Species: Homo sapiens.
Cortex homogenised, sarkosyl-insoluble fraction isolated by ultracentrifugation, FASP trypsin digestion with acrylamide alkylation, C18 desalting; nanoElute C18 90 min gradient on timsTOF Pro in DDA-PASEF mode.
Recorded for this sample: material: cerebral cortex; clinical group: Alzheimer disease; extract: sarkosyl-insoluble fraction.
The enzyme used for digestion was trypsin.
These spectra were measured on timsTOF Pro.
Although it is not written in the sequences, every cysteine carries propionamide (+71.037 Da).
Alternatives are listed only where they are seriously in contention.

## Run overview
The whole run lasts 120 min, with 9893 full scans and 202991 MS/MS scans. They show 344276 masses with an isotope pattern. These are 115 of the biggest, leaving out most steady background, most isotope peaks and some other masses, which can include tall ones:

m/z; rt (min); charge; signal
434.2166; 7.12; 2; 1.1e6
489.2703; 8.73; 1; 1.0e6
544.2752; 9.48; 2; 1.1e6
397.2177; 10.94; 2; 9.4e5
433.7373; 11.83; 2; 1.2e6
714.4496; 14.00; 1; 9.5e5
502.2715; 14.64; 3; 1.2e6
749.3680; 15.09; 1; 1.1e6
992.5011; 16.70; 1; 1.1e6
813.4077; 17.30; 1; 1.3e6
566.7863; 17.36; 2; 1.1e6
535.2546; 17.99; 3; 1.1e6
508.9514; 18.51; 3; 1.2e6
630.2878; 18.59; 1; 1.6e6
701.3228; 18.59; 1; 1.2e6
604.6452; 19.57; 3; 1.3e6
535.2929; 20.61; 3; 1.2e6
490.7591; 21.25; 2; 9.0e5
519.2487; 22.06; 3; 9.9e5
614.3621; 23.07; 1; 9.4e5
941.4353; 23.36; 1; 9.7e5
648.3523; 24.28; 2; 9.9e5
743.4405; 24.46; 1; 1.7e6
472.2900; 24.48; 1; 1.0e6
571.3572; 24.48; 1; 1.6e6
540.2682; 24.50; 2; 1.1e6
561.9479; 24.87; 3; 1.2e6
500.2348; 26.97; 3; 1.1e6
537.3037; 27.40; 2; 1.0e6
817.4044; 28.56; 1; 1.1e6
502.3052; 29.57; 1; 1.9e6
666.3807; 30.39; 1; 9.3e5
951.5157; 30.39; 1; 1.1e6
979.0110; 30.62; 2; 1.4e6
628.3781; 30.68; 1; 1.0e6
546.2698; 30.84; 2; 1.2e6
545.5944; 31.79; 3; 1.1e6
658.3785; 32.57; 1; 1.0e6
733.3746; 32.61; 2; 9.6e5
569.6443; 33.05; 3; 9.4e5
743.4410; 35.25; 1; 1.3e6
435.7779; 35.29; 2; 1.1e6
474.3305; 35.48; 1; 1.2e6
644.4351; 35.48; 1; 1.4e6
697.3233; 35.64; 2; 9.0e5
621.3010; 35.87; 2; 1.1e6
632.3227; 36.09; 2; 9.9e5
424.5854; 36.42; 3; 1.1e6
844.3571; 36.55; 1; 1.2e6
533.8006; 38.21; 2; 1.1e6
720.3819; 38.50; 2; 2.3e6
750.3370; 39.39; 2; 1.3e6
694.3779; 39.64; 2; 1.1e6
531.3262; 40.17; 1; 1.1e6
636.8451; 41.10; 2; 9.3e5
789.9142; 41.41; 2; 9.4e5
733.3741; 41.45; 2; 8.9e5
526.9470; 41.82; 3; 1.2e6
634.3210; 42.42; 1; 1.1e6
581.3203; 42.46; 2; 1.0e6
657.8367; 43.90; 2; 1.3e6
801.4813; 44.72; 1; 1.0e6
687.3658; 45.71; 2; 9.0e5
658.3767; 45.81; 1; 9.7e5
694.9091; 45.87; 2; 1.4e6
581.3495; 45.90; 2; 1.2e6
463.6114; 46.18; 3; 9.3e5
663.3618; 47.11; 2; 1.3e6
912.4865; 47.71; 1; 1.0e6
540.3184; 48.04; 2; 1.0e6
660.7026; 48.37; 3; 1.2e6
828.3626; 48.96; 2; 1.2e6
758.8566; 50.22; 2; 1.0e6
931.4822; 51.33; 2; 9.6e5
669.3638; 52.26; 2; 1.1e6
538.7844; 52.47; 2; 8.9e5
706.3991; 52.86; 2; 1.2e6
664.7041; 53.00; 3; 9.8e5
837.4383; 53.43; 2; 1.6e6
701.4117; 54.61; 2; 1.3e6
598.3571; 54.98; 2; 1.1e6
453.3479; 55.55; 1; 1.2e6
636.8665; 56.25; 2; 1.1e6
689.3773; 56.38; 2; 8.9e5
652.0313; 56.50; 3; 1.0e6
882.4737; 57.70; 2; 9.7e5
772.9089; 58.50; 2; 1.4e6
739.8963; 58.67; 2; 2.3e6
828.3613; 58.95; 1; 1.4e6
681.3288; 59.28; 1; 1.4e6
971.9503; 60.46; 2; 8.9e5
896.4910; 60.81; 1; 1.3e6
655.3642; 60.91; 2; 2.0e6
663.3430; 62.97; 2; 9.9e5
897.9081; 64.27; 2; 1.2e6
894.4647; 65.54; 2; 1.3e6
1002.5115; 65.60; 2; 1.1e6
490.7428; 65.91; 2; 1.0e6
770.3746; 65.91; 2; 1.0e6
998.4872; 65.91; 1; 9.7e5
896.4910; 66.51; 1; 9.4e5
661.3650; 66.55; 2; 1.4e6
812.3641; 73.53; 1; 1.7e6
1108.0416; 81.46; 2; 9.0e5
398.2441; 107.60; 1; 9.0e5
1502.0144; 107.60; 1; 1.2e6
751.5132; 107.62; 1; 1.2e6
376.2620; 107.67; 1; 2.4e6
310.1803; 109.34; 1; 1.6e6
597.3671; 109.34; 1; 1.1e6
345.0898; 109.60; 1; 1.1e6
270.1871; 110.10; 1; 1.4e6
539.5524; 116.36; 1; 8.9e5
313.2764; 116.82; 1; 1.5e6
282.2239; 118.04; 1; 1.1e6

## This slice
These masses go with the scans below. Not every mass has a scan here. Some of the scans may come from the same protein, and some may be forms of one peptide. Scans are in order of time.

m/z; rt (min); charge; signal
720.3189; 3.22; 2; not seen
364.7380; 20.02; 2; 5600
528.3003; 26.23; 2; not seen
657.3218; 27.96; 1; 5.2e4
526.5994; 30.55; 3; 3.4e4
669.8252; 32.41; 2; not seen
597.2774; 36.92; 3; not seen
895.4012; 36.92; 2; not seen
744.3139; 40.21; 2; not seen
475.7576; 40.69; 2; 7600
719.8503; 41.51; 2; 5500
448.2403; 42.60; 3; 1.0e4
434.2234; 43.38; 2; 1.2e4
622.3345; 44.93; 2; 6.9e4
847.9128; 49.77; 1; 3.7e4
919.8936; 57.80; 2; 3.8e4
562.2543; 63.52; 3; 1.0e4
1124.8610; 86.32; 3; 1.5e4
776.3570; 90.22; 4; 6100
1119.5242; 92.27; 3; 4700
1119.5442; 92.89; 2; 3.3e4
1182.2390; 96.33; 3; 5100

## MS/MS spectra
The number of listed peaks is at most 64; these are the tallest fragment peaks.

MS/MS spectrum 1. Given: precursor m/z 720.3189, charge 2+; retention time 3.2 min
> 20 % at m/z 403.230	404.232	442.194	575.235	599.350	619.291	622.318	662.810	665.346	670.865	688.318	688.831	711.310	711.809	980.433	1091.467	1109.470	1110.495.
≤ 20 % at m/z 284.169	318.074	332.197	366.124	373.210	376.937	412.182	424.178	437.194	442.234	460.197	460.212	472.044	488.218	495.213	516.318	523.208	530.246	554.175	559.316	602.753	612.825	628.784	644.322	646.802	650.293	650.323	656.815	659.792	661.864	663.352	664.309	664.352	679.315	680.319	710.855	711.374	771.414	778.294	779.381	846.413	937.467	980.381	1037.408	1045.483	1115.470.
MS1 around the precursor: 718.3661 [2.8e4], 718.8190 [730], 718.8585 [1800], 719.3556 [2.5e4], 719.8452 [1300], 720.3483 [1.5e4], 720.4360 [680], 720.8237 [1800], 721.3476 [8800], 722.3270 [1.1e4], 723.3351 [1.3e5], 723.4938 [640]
Top hit: DSKEDSDM(+15.99)LAAGGK, 99%
From: Reticulon-4 (RTN4, Q9NQC3)
Peak labels: 332.197 [y4], 403.230 [y5], 442.194 [b4-H2O], 460.197 [b4], 516.318 [y6], 575.235 [b5], 599.350 [y7-CH4SO], 619.291 [y12^2+], 662.810 [y13^2+], 663.352 [y7], 688.318 [parent-CH4SO^2+], 711.310 [parent-H2O^2+], 711.809 [parent-NH3^2+], 980.433 [y10], 1037.408 [b9], 1045.483 [y11-CH4SO], 1091.467 [y11-H2O], 1109.470 [y11]

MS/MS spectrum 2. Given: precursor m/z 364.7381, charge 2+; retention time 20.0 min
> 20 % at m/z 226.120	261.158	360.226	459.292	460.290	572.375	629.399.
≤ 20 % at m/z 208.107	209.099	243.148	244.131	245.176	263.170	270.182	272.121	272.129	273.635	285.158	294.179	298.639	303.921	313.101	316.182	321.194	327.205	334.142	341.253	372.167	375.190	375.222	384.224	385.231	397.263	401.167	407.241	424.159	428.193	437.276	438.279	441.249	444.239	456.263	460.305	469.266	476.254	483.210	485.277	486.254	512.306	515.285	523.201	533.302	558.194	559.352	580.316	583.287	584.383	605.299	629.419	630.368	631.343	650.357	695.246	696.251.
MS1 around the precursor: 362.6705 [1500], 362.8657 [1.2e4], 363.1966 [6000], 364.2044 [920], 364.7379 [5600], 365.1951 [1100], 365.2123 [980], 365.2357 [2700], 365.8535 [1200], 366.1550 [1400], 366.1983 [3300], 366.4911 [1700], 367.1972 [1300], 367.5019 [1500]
Top hit: VGIVVNK, 98%
From: Large ribosomal subunit protein eL21 (RPL21, P46778)
Peak labels: 243.148 [y2-H2O], 244.131 [y2-NH3], 261.158 [y2], 270.182 [b3], 360.226 [y3], 459.292 [y4], 572.375 [y5], 629.399 [y6]

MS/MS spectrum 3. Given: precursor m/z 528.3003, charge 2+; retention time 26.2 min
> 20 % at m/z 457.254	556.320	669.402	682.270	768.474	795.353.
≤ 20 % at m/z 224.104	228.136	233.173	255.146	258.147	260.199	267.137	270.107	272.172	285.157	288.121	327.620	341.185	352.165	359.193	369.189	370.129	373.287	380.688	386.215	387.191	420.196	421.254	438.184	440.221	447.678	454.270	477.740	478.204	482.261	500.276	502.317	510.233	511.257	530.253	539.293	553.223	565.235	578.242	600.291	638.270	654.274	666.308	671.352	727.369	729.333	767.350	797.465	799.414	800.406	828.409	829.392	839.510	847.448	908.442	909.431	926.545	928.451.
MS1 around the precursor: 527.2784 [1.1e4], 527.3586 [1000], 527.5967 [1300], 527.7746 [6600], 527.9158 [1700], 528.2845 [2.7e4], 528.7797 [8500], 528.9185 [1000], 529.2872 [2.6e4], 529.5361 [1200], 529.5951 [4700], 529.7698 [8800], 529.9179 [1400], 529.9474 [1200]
Top hit: ESAVIVANPR, 99%
From: Reticulon-4 (RTN4, Q9NQC3)
Peak labels: 255.146 [y2-NH3], 258.147 [internal SAV], 270.107 [b3-H2O], 272.172 [y2], 285.157 [internal VAN], 288.121 [b3], 359.193 [a4], 369.189 [y3-NH3], 386.215 [y3], 387.191 [b4], 440.221 [y4-NH3], 457.254 [y4], 482.261 [b5-H2O], 500.276 [b5], 539.293 [y5-NH3], 556.320 [y5], 669.402 [y6], 768.474 [y7], 839.510 [y8], 926.545 [y9]

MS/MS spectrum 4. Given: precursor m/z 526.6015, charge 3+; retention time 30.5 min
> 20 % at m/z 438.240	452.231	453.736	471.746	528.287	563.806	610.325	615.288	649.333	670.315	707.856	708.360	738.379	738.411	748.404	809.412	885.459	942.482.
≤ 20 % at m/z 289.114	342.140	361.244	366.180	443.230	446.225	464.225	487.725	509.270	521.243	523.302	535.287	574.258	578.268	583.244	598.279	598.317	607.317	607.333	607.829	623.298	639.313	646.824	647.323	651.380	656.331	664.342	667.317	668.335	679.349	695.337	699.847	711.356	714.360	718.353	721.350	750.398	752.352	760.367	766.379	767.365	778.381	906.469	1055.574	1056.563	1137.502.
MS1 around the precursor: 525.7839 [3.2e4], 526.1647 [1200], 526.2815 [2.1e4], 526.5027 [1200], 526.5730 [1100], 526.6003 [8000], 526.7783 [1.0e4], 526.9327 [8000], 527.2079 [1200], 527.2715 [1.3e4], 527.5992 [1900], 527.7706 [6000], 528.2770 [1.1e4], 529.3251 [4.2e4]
Top hit: YSNSALGHVNCTIK, 99%
From: Reticulon-4 (RTN4, Q9NQC3)
Peak labels: 289.114 [internal SNS], 361.244 [y3], 443.230 [y7^2+], 471.746 [y8^2+], 528.287 [y9^2+], 535.287 [y4], 563.806 [y10^2+], 598.317 [y11-H2O^2+], 607.317 [y11^2+], 649.333 [y5], 664.342 [y12^2+], 707.856 [y13^2+], 708.360 [y13^2+ iso1], 748.404 [y6], 885.459 [y7], 942.482 [y8], 1055.574 [y9]

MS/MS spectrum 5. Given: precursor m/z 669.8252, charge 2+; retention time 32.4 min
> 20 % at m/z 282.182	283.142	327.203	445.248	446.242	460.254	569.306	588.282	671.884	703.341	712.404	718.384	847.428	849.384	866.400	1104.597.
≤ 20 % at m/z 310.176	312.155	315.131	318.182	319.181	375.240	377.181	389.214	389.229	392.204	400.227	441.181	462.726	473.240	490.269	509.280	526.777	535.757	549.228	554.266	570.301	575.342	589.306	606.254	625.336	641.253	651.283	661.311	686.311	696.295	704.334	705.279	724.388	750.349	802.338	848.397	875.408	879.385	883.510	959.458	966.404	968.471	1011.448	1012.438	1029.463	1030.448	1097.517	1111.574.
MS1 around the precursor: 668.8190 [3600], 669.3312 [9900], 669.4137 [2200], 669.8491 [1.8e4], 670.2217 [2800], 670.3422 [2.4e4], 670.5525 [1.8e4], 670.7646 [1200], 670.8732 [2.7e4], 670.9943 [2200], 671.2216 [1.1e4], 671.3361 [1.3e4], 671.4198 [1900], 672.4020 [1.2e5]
Top hit: IN(-17.03)VYYNEAAGNK, 70%
From: Tubulin beta-2A chain (TUBB2A, Q13885), if the peptide is right
Peak labels: 282.182 [a3], 310.176 [b3], 315.131 [internal NEA], 318.182 [y3], 389.214 [y4], 445.248 [a4], 460.254 [y5], 473.240 [b4], 661.311 [parent-NH3^2+], 686.311 [y7-NH3], 703.341 [y7], 750.349 [b6], 848.397 [y8-H2O], 849.384 [y8-NH3], 866.400 [y8], 879.385 [b7], 1011.448 [y9-H2O], 1012.438 [y9-NH3], 1029.463 [y9]

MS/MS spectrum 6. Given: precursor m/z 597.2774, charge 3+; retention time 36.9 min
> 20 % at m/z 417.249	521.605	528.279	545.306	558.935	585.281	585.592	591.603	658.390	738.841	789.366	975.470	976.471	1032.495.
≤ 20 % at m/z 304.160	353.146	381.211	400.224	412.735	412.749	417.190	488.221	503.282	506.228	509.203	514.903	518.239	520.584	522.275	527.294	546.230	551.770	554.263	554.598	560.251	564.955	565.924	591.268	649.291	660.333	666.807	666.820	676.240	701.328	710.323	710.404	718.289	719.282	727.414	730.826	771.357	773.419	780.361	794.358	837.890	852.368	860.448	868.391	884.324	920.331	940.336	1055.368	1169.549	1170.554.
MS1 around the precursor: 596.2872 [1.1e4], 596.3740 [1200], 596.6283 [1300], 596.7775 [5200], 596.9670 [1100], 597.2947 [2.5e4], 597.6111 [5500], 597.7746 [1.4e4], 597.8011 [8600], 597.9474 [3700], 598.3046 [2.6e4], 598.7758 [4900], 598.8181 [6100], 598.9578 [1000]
Top hit: DPTGSYHGDSDLQLER, 99%
From: Tubulin beta-2A chain (TUBB2A, Q13885) (or a close relative)
Peak labels: 304.160 [y2], 353.146 [b4-H2O], 400.224 [y3-NH3], 417.249 [y3], 506.228 [internal PTGSY], 509.203 [b10^2+], 527.294 [y4-H2O], 528.279 [y4-NH3], 545.306 [y4], 585.281 [y10^2+], 591.268 [parent-H2O^3+], 591.603 [parent-NH3^3+], 658.390 [y5], 666.807 [y11^2+], 701.328 [y12-H2O^2+], 710.323 [y12^2+], 738.841 [y13^2+], 773.419 [y6], 780.361 [y14-H2O^2+], 789.366 [y14^2+], 837.890 [y15^2+], 860.448 [y7], 975.470 [y8], 1032.495 [y9], 1169.549 [y10], 1170.554 [y10 iso1]

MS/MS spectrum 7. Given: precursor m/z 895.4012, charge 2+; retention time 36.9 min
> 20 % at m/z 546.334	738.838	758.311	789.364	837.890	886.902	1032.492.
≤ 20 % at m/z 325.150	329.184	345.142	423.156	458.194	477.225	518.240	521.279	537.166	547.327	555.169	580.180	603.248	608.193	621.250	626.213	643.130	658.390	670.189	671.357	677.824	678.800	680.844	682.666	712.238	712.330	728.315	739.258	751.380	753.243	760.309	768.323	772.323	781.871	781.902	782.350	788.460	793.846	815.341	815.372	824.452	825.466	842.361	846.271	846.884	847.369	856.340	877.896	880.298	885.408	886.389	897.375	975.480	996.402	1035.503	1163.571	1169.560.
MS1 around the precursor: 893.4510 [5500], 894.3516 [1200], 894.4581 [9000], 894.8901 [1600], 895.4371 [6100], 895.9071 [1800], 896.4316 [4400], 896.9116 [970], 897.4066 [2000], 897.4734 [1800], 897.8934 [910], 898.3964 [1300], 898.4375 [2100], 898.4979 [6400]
Same neutral mass as scan 6, at another charge and at about the same time. Recurring here: scan 6's y5, y8, y9, y10, y13^2+, y14^2+ and y15^2+.
Top hit: DPTGSYHGDSDLQLER, 99%
From: Tubulin beta-2A chain (TUBB2A, Q13885) (or a close relative)
Peak labels: 458.194 [b5], 603.248 [b6-H2O], 621.250 [b6], 658.390 [y5], 738.838 [y13^2+], 758.311 [b7], 789.364 [y14^2+], 815.341 [b8], 837.890 [y15^2+], 886.389 [parent-H2O^2+], 886.902 [parent-NH3^2+], 975.480 [y8], 1032.492 [y9], 1169.560 [y10]

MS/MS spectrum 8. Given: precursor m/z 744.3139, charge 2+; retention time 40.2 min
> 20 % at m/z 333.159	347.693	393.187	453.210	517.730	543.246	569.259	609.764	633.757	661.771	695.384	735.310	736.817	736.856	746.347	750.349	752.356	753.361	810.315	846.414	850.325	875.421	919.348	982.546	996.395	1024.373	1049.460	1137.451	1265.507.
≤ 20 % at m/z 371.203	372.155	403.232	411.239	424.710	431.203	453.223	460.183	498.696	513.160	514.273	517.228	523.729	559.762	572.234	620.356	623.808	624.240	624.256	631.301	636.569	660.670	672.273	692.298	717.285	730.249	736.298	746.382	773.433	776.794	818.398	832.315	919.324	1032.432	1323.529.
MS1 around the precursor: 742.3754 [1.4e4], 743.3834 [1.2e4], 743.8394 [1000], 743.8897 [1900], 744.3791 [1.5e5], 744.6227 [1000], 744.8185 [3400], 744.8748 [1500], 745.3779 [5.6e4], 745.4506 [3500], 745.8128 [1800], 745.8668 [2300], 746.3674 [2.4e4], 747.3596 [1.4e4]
Top hit: KESESCDCLQGF, 99%
From: Tubulin beta-2A chain (TUBB2A, Q13885) (or a close relative)
Peak labels: 543.246 [b5-H2O], 624.256 [b10-H2O^2+], 661.771 [b11^2+], 717.285 [b6-H2O], 735.310 [b6], 736.298 [y6-NH3], 832.315 [b7-H2O], 850.325 [b7], 996.395 [y8-H2O], 1024.373 [b8], 1137.451 [b9], 1265.507 [b10]

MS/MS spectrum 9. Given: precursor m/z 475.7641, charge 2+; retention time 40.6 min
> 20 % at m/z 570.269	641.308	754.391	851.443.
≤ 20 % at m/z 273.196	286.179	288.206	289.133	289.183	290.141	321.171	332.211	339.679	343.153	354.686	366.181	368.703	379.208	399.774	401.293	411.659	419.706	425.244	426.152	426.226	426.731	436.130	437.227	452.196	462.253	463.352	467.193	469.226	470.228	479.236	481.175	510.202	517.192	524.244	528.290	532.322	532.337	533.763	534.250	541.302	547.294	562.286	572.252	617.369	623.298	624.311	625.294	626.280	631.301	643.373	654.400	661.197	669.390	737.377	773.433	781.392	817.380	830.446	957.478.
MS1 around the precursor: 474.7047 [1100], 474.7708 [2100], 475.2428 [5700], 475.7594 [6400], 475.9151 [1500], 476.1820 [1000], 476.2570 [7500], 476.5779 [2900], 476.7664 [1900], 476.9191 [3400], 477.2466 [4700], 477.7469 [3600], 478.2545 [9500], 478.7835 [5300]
Top hit: VPLATYMR, 99%
From: Large ribosomal subunit protein eL21 (RPL21, P46778)
Peak labels: 289.133 [y2-NH3], 426.226 [y7^2+], 452.196 [y3-NH3], 467.193 [internal ATYM], 469.226 [y3], 570.269 [y4], 623.298 [y5-H2O], 641.308 [y5], 754.391 [y6], 851.443 [y7]

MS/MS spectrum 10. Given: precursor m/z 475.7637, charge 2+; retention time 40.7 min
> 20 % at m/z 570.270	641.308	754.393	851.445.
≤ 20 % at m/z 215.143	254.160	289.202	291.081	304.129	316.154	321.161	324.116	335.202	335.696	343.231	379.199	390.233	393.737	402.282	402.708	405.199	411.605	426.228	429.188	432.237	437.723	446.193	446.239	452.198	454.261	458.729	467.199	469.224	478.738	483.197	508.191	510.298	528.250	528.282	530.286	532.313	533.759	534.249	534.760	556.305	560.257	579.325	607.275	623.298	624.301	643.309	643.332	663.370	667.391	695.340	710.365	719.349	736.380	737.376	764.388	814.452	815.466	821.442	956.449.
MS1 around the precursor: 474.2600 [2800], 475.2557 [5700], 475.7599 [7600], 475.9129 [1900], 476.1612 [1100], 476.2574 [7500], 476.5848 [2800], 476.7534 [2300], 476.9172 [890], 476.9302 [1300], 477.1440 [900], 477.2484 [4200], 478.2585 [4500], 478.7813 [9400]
Same precursor as scan 9 and at about the same time. Shared peaks include scan 9's y3, y4, y5, y6, y7 and y7^2+.
Top hit: VPLATYMR, 99%
From: Large ribosomal subunit protein eL21 (RPL21, P46778)
Peak labels: 321.161 [y5^2+], 426.228 [y7^2+], 452.198 [y3-NH3], 467.199 [internal ATYM], 469.224 [y3], 570.270 [y4], 623.298 [y5-H2O], 641.308 [y5], 736.380 [y6-H2O], 737.376 [y6-NH3], 754.393 [y6], 851.445 [y7]

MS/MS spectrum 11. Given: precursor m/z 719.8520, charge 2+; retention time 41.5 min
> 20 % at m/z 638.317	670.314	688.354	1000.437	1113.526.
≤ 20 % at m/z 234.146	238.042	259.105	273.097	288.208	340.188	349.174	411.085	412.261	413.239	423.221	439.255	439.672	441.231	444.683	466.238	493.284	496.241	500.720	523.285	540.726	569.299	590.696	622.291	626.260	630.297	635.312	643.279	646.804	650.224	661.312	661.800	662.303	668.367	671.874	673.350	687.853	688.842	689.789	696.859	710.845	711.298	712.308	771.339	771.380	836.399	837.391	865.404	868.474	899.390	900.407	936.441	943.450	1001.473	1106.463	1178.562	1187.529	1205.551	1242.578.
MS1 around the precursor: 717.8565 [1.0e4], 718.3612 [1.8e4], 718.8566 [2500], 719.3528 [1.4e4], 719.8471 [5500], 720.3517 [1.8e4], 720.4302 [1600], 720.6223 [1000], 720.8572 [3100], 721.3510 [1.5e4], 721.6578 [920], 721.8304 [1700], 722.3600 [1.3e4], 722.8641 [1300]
Top hit: VPELTQQM(+15.99)FDSK, 99%
From: Tubulin beta-2A chain (TUBB2A, Q13885) (or a close relative)
Peak labels: 234.146 [y2], 340.188 [internal PEL], 349.174 [y3], 439.255 [b4], 496.241 [y4], 500.720 [y8^2+], 626.260 [y5-NH3], 638.317 [y11-CH4SO^2+], 643.279 [y5], 661.312 [y11-H2O^2+], 661.800 [y11-NH3^2+], 662.303 [y11-NH3^2+ iso1], 668.367 [b6], 670.314 [y11^2+], 687.853 [parent-CH4SO^2+], 710.845 [parent-H2O^2+], 771.339 [y6], 899.390 [y7], 936.441 [y8-CH4SO], 943.450 [b8], 1000.437 [y8], 1113.526 [y9], 1178.562 [y10-CH4SO], 1187.529 [b10-H2O], 1205.551 [b10], 1242.578 [y10]

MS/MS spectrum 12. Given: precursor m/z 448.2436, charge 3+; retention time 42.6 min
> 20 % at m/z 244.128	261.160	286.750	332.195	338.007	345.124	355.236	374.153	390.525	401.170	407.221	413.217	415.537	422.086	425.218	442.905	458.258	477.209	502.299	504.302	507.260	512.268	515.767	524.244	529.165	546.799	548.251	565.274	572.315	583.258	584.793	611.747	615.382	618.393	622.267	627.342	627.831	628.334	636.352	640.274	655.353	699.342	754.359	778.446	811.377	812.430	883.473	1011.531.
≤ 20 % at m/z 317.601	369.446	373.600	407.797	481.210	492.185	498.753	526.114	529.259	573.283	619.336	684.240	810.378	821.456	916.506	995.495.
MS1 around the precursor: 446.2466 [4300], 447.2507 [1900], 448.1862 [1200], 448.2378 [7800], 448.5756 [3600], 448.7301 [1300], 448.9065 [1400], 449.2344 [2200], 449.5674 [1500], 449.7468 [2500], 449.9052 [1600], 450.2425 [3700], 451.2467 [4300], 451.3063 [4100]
Top hit: AQIDHYLGLANK, 99%
From: Reticulon-4 (RTN4, Q9NQC3)
Peak labels: 244.128 [y2-NH3], 261.160 [y2], 332.195 [y3], 355.236 [internal LGLA], 458.258 [y8^2+], 502.299 [y5], 507.260 [y9-NH3^2+], 515.767 [y9^2+], 548.251 [b5-NH3], 565.274 [b5], 572.315 [y10^2+], 615.382 [y6], 627.342 [y11-H2O^2+], 627.831 [y11-NH3^2+], 628.334 [y11-NH3^2+ iso1], 636.352 [y11^2+], 778.446 [y7], 1011.531 [b9]

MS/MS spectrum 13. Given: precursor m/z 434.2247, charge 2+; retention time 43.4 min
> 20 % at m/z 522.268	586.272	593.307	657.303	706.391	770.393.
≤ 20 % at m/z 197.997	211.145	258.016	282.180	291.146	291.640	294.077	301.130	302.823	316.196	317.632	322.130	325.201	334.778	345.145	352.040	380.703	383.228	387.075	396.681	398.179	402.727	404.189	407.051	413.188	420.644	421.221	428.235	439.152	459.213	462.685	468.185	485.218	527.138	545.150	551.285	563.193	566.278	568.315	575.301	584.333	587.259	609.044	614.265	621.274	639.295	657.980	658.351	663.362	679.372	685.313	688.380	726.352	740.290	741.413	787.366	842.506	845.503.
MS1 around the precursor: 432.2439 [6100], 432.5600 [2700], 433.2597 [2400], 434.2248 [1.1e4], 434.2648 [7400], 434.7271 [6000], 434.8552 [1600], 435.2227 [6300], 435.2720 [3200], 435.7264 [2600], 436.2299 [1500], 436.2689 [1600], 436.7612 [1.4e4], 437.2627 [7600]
Top hit: PLATYM(+15.99)R, 95%
From: Large ribosomal subunit protein eL21 (RPL21, P46778)
Peak labels: 211.145 [b2], 282.180 [b3], 383.228 [b4], 421.221 [y3-CH4SO], 468.185 [y3-NH3], 485.218 [y3], 522.268 [y4-CH4SO], 586.272 [y4], 593.307 [y5-CH4SO], 639.295 [y5-H2O], 657.303 [y5], 706.391 [y6-CH4SO], 770.393 [y6]

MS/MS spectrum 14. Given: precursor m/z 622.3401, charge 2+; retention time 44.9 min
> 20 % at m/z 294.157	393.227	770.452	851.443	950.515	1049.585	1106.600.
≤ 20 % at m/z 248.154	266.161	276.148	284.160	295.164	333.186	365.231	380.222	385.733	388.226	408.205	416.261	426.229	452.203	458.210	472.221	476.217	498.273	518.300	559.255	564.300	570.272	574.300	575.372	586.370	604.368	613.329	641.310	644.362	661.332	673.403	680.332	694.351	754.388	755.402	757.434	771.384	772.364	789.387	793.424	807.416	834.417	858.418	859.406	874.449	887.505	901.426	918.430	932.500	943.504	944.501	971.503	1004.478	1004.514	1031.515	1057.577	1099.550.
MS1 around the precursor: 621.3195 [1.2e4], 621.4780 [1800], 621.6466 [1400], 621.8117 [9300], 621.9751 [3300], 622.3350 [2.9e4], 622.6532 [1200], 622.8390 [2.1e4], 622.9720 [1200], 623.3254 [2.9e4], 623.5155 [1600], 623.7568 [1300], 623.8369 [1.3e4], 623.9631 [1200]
Against scan 9, this peptide measures about 293.15 Da heavier. Shared peaks include scan 9's y4, y5, y6, y7 and y7^2+.
Top hit: HGVVPLATYMR, 99%
From: Large ribosomal subunit protein eL21 (RPL21, P46778)
Peak labels: 266.161 [a3], 276.148 [b3-H2O], 294.157 [b3], 365.231 [a4], 388.226 [b8^2+], 393.227 [b4], 426.229 [y7^2+], 452.203 [y3-NH3], 570.272 [y4], 613.329 [parent-H2O^2+], 641.310 [y5], 754.388 [y6], 757.434 [b8-H2O], 834.417 [y7-NH3], 851.443 [y7], 932.500 [y8-H2O], 950.515 [y8], 1049.585 [y9], 1106.600 [y10]

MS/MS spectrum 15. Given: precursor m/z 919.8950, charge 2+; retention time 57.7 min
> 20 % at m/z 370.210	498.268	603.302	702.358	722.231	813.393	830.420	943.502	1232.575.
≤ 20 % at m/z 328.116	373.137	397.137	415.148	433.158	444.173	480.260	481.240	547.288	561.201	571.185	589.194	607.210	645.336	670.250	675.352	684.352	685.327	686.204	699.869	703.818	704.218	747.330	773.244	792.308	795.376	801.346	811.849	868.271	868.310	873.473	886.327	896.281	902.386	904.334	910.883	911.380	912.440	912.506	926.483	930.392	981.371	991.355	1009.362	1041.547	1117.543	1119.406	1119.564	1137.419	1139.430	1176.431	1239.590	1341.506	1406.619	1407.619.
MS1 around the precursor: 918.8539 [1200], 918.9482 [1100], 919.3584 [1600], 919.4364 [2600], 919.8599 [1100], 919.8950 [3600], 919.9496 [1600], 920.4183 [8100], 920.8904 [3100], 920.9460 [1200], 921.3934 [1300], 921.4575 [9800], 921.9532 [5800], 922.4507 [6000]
Top hit: ESESCDCLQGFQLTH, 99%
From: Tubulin beta-2A chain (TUBB2A, Q13885) (or a close relative)
Peak labels: 328.116 [b3-H2O], 370.210 [y3], 415.148 [b4-H2O], 433.158 [b4], 480.260 [y4-H2O], 481.240 [y4-NH3], 498.268 [y4], 589.194 [b5-H2O], 607.210 [b5], 645.336 [y5], 684.352 [y6-H2O], 685.327 [y6-NH3], 702.358 [y6], 703.818 [y11^2+], 704.218 [b6-H2O], 722.231 [b6], 747.330 [y12^2+], 811.849 [y13^2+], 813.393 [y7-NH3], 830.420 [y7], 896.281 [b7], 910.883 [parent-H2O^2+], 911.380 [parent-NH3^2+], 926.483 [y8-NH3], 943.502 [y8], 981.371 [a8], 991.355 [b8-H2O], 1009.362 [b8], 1117.543 [y9], 1119.406 [b9-H2O], 1137.419 [b9], 1176.431 [b10-H2O], 1232.575 [y10], 1341.506 [b11], 1406.619 [y11], 1407.619 [y11 iso1]

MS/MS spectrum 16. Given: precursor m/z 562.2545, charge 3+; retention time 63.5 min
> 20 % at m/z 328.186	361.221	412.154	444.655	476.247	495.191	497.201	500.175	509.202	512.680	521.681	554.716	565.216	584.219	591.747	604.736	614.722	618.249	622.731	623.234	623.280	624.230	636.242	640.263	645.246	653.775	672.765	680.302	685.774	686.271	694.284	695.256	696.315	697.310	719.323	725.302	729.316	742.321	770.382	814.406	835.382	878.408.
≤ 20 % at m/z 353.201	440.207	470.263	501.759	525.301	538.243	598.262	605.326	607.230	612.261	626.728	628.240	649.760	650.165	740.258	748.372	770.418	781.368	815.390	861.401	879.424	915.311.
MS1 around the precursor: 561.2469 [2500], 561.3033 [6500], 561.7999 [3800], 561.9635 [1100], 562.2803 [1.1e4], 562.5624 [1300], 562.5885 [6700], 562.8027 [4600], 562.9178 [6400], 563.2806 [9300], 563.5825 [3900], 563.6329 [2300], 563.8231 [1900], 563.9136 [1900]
Top hit: AILVDLEPGTM(+15.99)DSVR with an iron(III) ion in place of three protons (+52.911 Da); the site is not settled, 35%
From: Tubulin beta-2A chain (TUBB2A, Q13885) (or a close relative), if the peptide is right
Peak labels: 361.221 [y3], 476.247 [y4], 565.216 [b5], 623.280 [y5], 694.284 [y12^2+], 814.406 [y8-CH4SO], 878.408 [y8]

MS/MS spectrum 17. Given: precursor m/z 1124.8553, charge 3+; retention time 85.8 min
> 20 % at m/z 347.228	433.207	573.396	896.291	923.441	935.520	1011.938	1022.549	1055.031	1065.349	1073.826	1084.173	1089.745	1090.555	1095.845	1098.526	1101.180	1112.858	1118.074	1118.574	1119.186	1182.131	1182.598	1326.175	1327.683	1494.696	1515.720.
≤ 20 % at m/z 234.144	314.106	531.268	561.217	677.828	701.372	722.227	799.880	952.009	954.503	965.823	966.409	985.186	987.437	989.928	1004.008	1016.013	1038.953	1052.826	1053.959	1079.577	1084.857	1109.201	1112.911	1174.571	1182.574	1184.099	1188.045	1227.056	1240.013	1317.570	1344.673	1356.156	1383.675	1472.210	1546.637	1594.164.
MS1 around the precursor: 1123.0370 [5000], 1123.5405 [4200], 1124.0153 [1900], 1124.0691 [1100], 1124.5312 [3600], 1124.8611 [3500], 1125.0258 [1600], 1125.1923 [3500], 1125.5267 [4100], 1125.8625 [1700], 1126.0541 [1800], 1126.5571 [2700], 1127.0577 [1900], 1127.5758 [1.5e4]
Top hit: ESESCDCLQ(+0.98)GFQLTHSLGGGTGSGM(+15.99)GTLLISK, 55%; else ESESCDCLQGFQ(+0.98)LTHSLGGGTGSGM(+15.99)GTLLISK, 30%
Positional isomers that this scan does not fully resolve.
From: Tubulin beta-2A chain (TUBB2A, Q13885) (or a close relative)
Peak labels, taking the likeliest candidate: 234.144 [y2], 347.228 [y3], 573.396 [y5], 722.227 [b6], 935.520 [y9], 952.009 [y20^2+], 1022.549 [y10], 1052.826 [y30^3+], 1079.577 [y11], 1118.074 [y23^2+], 1119.186 [parent-NH3^3+], 1182.598 [y24^2+], 1326.175 [y26^2+], 1383.675 [y27^2+]

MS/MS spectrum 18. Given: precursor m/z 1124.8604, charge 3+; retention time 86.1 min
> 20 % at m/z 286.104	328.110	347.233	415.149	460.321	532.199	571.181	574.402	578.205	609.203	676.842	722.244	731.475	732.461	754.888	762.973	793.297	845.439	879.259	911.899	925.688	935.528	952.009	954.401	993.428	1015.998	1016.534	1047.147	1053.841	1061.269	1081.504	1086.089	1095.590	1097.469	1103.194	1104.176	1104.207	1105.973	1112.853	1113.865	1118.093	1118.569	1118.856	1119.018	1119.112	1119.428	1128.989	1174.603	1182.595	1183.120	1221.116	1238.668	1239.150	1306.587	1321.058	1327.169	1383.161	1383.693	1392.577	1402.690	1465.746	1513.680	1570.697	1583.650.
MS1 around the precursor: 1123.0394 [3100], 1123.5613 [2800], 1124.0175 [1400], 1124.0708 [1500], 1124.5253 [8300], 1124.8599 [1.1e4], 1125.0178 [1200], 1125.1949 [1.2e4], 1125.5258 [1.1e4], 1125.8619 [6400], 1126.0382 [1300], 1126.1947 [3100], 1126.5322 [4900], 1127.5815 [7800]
Top hit: ESESCDCLQGFQ(+0.98)LTHSLGGGTGSGM(+15.99)GTLLISK, 70%; else ESESCDCLQ(+0.98)GFQLTHSLGGGTGSGM(+15.99)GTLLISK, 10%
Positional isomers that this scan does not fully resolve.
From: Tubulin beta-2A chain (TUBB2A, Q13885) (or a close relative), if the peptide is right
Peak labels, taking the likeliest candidate: 347.233 [y3], 415.149 [b4-H2O], 460.321 [y4], 722.244 [b6], 731.475 [y7], 935.528 [y9], 952.009 [y20^2+], 1016.534 [y21^2+], 1118.569 [y23^2+], 1118.856 [parent-H2O^3+], 1119.428 [b9-H2O], 1182.595 [y24^2+], 1239.150 [y25^2+], 1383.693 [y27^2+], 1513.680 [b29^2+], 1583.650 [b13]

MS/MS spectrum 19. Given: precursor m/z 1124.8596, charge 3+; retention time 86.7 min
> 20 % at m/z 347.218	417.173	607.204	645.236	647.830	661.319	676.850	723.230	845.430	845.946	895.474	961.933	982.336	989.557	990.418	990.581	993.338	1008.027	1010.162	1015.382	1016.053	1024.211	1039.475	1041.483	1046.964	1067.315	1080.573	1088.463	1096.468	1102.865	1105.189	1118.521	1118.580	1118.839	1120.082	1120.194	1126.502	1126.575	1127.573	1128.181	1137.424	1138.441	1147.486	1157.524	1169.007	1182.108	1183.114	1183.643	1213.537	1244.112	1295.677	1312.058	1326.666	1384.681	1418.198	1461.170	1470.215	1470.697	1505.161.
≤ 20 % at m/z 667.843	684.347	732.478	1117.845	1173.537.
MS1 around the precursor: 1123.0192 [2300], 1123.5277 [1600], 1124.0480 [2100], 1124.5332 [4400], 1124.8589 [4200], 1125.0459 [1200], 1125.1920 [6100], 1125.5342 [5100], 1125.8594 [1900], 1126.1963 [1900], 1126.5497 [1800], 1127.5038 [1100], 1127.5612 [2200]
Top hit: unknown

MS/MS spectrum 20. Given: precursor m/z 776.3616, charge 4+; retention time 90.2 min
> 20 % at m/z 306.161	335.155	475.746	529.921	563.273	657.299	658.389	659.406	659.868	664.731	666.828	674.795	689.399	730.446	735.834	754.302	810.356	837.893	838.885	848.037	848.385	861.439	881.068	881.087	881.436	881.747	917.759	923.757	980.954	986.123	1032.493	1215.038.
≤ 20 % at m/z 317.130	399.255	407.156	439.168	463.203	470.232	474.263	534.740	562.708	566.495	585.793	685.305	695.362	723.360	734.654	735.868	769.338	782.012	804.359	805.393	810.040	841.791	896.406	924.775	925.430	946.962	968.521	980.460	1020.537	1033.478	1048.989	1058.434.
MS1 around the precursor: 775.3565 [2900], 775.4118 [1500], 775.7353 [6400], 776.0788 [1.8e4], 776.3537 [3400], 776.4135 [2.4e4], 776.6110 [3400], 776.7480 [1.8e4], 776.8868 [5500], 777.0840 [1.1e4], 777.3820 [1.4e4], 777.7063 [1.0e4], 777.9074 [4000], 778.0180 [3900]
Against scan 6, the neutral mass is about 1312.61 Da heavier. Shared peaks include scan 6's y5, y9 and y15^2+.
Top hit: FWEVISDEHGIDPTGSYHGDSDLQLER, 90%
From: Tubulin beta-2A chain (TUBB2A, Q13885) (or a close relative)
Peak labels: 306.161 [a2], 463.203 [b3], 657.299 [b11^2+], 658.389 [y5], 810.040 [y22^3+], 837.893 [y15^2+], 923.757 [y25^3+], 980.460 [y18^2+], 980.954 [y18^2+ iso1], 1032.493 [y9], 1048.989 [y19^2+]

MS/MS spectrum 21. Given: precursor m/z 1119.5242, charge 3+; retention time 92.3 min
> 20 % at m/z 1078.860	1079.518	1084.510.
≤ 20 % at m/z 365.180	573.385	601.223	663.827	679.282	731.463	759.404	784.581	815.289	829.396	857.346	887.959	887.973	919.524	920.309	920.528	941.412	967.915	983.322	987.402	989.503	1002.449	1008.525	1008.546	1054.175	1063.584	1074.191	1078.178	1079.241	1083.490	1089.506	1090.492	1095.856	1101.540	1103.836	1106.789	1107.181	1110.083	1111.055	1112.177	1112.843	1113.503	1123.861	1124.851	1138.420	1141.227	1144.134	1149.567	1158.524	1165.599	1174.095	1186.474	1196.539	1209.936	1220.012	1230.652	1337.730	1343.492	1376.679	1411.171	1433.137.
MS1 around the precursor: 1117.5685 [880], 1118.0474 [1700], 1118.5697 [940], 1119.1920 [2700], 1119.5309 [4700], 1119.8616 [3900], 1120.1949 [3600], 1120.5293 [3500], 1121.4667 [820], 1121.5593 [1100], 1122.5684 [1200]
Top hit: ESESCDCLQGFQLTHSLGGGTGSGMGTLLISK selected as M+1, 55%
From: Tubulin beta-2A chain (TUBB2A, Q13885) (or a close relative), if the peptide is right
Peak labels: 731.463 [y7], 759.404 [y17-H2O^2+], 919.524 [y9], 920.528 [y9 iso1], 1063.584 [y11], 1110.083 [y23^2+], 1113.503 [parent-NH3^3+], 1165.599 [y24-NH3^2+], 1174.095 [y24^2+], 1230.652 [y25^2+]

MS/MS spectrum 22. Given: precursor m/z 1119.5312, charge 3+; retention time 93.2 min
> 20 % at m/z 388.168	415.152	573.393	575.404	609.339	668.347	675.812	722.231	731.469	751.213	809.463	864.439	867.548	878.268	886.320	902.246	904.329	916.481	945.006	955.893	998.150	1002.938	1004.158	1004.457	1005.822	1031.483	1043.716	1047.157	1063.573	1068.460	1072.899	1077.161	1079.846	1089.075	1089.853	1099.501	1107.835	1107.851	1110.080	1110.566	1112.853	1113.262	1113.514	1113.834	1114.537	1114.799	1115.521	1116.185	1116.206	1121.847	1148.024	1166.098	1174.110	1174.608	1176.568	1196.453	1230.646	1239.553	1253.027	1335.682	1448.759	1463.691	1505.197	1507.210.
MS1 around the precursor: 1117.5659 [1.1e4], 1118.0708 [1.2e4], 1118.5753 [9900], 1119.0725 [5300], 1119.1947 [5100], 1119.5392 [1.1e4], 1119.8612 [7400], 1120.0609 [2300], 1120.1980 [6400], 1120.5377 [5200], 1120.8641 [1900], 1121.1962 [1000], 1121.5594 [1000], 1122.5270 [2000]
Top hit: ESESCDCLQGFQLTHSLGGGTGSGMGTLLISK selected as M+1, 85%
From: Tubulin beta-2A chain (TUBB2A, Q13885) (or a close relative)
Peak labels: 415.152 [b4-H2O], 573.393 [y5], 668.347 [y15^2+], 722.231 [b6], 731.469 [y7], 878.268 [b7-H2O], 1047.157 [y30^3+], 1063.573 [y11], 1110.080 [y23^2+], 1113.514 [parent-NH3^3+], 1174.110 [y24^2+], 1174.608 [y24^2+ iso1], 1230.646 [y25^2+], 1335.682 [y15], 1448.759 [y16], 1505.197 [b29^2+]

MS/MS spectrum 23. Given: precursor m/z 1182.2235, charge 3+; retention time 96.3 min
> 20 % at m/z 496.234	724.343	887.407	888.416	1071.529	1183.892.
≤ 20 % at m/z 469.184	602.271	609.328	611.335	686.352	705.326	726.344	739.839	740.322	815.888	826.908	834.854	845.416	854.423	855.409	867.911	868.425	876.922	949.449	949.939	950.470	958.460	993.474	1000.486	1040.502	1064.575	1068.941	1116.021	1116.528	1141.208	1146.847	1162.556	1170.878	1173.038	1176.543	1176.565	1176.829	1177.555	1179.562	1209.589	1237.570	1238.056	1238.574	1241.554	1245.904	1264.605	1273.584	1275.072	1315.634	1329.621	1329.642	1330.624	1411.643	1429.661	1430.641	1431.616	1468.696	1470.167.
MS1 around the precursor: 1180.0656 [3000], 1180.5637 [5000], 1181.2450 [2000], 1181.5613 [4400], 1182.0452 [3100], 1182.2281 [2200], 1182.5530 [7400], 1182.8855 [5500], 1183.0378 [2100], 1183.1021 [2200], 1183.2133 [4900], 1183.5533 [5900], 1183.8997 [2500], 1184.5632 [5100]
Top hit: NATLSVHQLVENTDETYSIDNEALYDICFR, 90%
From: Tubulin beta-2A chain (TUBB2A, Q13885)
Peak labels: 496.234 [y3], 609.328 [y4], 724.343 [y5], 867.911 [b16-H2O^2+], 868.425 [b16-NH3^2+], 876.922 [b16^2+], 887.407 [y6], 888.416 [y14-NH3^2+], 949.449 [b17-H2O^2+], 949.939 [b17-NH3^2+], 958.460 [b17^2+], 993.474 [b18-NH3^2+], 1000.486 [y7], 1071.529 [y8], 1116.021 [b20^2+], 1116.528 [b20^2+ iso1], 1173.038 [b21^2+], 1176.543 [parent-NH3^3+], 1237.570 [b22^2+], 1241.554 [y20^2+], 1329.621 [b24^2+], 1411.643 [y23^2+], 1429.661 [y11], 1468.696 [b26^2+]

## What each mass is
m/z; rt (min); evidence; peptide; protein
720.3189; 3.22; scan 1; DSKEDSDM(+15.99)LAAGGK; RTN4
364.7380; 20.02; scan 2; VGIVVNK; RPL21
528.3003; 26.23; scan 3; ESAVIVANPR; RTN4
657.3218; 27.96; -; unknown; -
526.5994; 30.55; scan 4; YSNSALGHVNCTIK; RTN4
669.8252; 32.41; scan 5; IN(-17.03)VYYNEAAGNK (uncertain); TUBB2A, if the peptide is right
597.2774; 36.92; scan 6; DPTGSYHGDSDLQLER; TUBB2A (or a close relative)
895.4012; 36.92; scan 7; DPTGSYHGDSDLQLER; TUBB2A (or a close relative)
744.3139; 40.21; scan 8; KESESCDCLQGF; TUBB2A (or a close relative)
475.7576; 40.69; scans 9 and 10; VPLATYMR; RPL21
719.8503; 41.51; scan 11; VPELTQQM(+15.99)FDSK; TUBB2A (or a close relative)
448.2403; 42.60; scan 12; AQIDHYLGLANK; RTN4
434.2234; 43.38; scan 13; PLATYM(+15.99)R; RPL21
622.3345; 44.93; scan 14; HGVVPLATYMR; RPL21
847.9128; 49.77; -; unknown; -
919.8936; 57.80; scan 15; ESESCDCLQGFQLTH; TUBB2A (or a close relative)
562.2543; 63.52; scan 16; AILVDLEPGTM(+15.99)DSVR plus an iron(III) ion in place of three protons (+52.911 Da), site not determined (only a guess); TUBB2A (or a close relative), if the peptide is right
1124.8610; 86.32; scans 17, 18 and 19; ESESCDCLQGFQ(+0.98)LTHSLGGGTGSGM(+15.99)GTLLISK (uncertain); TUBB2A (or a close relative), if the peptide is right
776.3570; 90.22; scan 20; FWEVISDEHGIDPTGSYHGDSDLQLER; TUBB2A (or a close relative)
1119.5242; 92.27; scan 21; ESESCDCLQGFQLTHSLGGGTGSGMGTLLISK selected as M+1 (uncertain); TUBB2A (or a close relative), if the peptide is right
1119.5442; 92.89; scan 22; ESESCDCLQGFQLTHSLGGGTGSGMGTLLISK selected as M+1; TUBB2A (or a close relative)
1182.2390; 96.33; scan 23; NATLSVHQLVENTDETYSIDNEALYDICFR; TUBB2A

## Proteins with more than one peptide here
- Scans 1, 3, 4 and 12: 4 peptides of Reticulon-4 (RTN4, Q9NQC3). These scans cover residues 311-320, 398-411, 1091-1104 and 1160-1171 of its 1192 residues.
- Scans 2, 9, 10, 13 and 14: 4 peptides of Large ribosomal subunit protein eL21 (RPL21, P46778). These scans cover residues 22-32 and 72-78 of its 160 residues.
- Scans 6, 7, 8, 11, 15, 17, 20, 22 and 23: 7 peptides of Tubulin beta-2A chain (TUBB2A, Q13885). These scans cover residues 20-46, 122-154, 184-213 and 286-297 of its 445 residues. 6 of the peptides could also come from a close relative. Scans 5, 16, 18 and 21 may belong here too.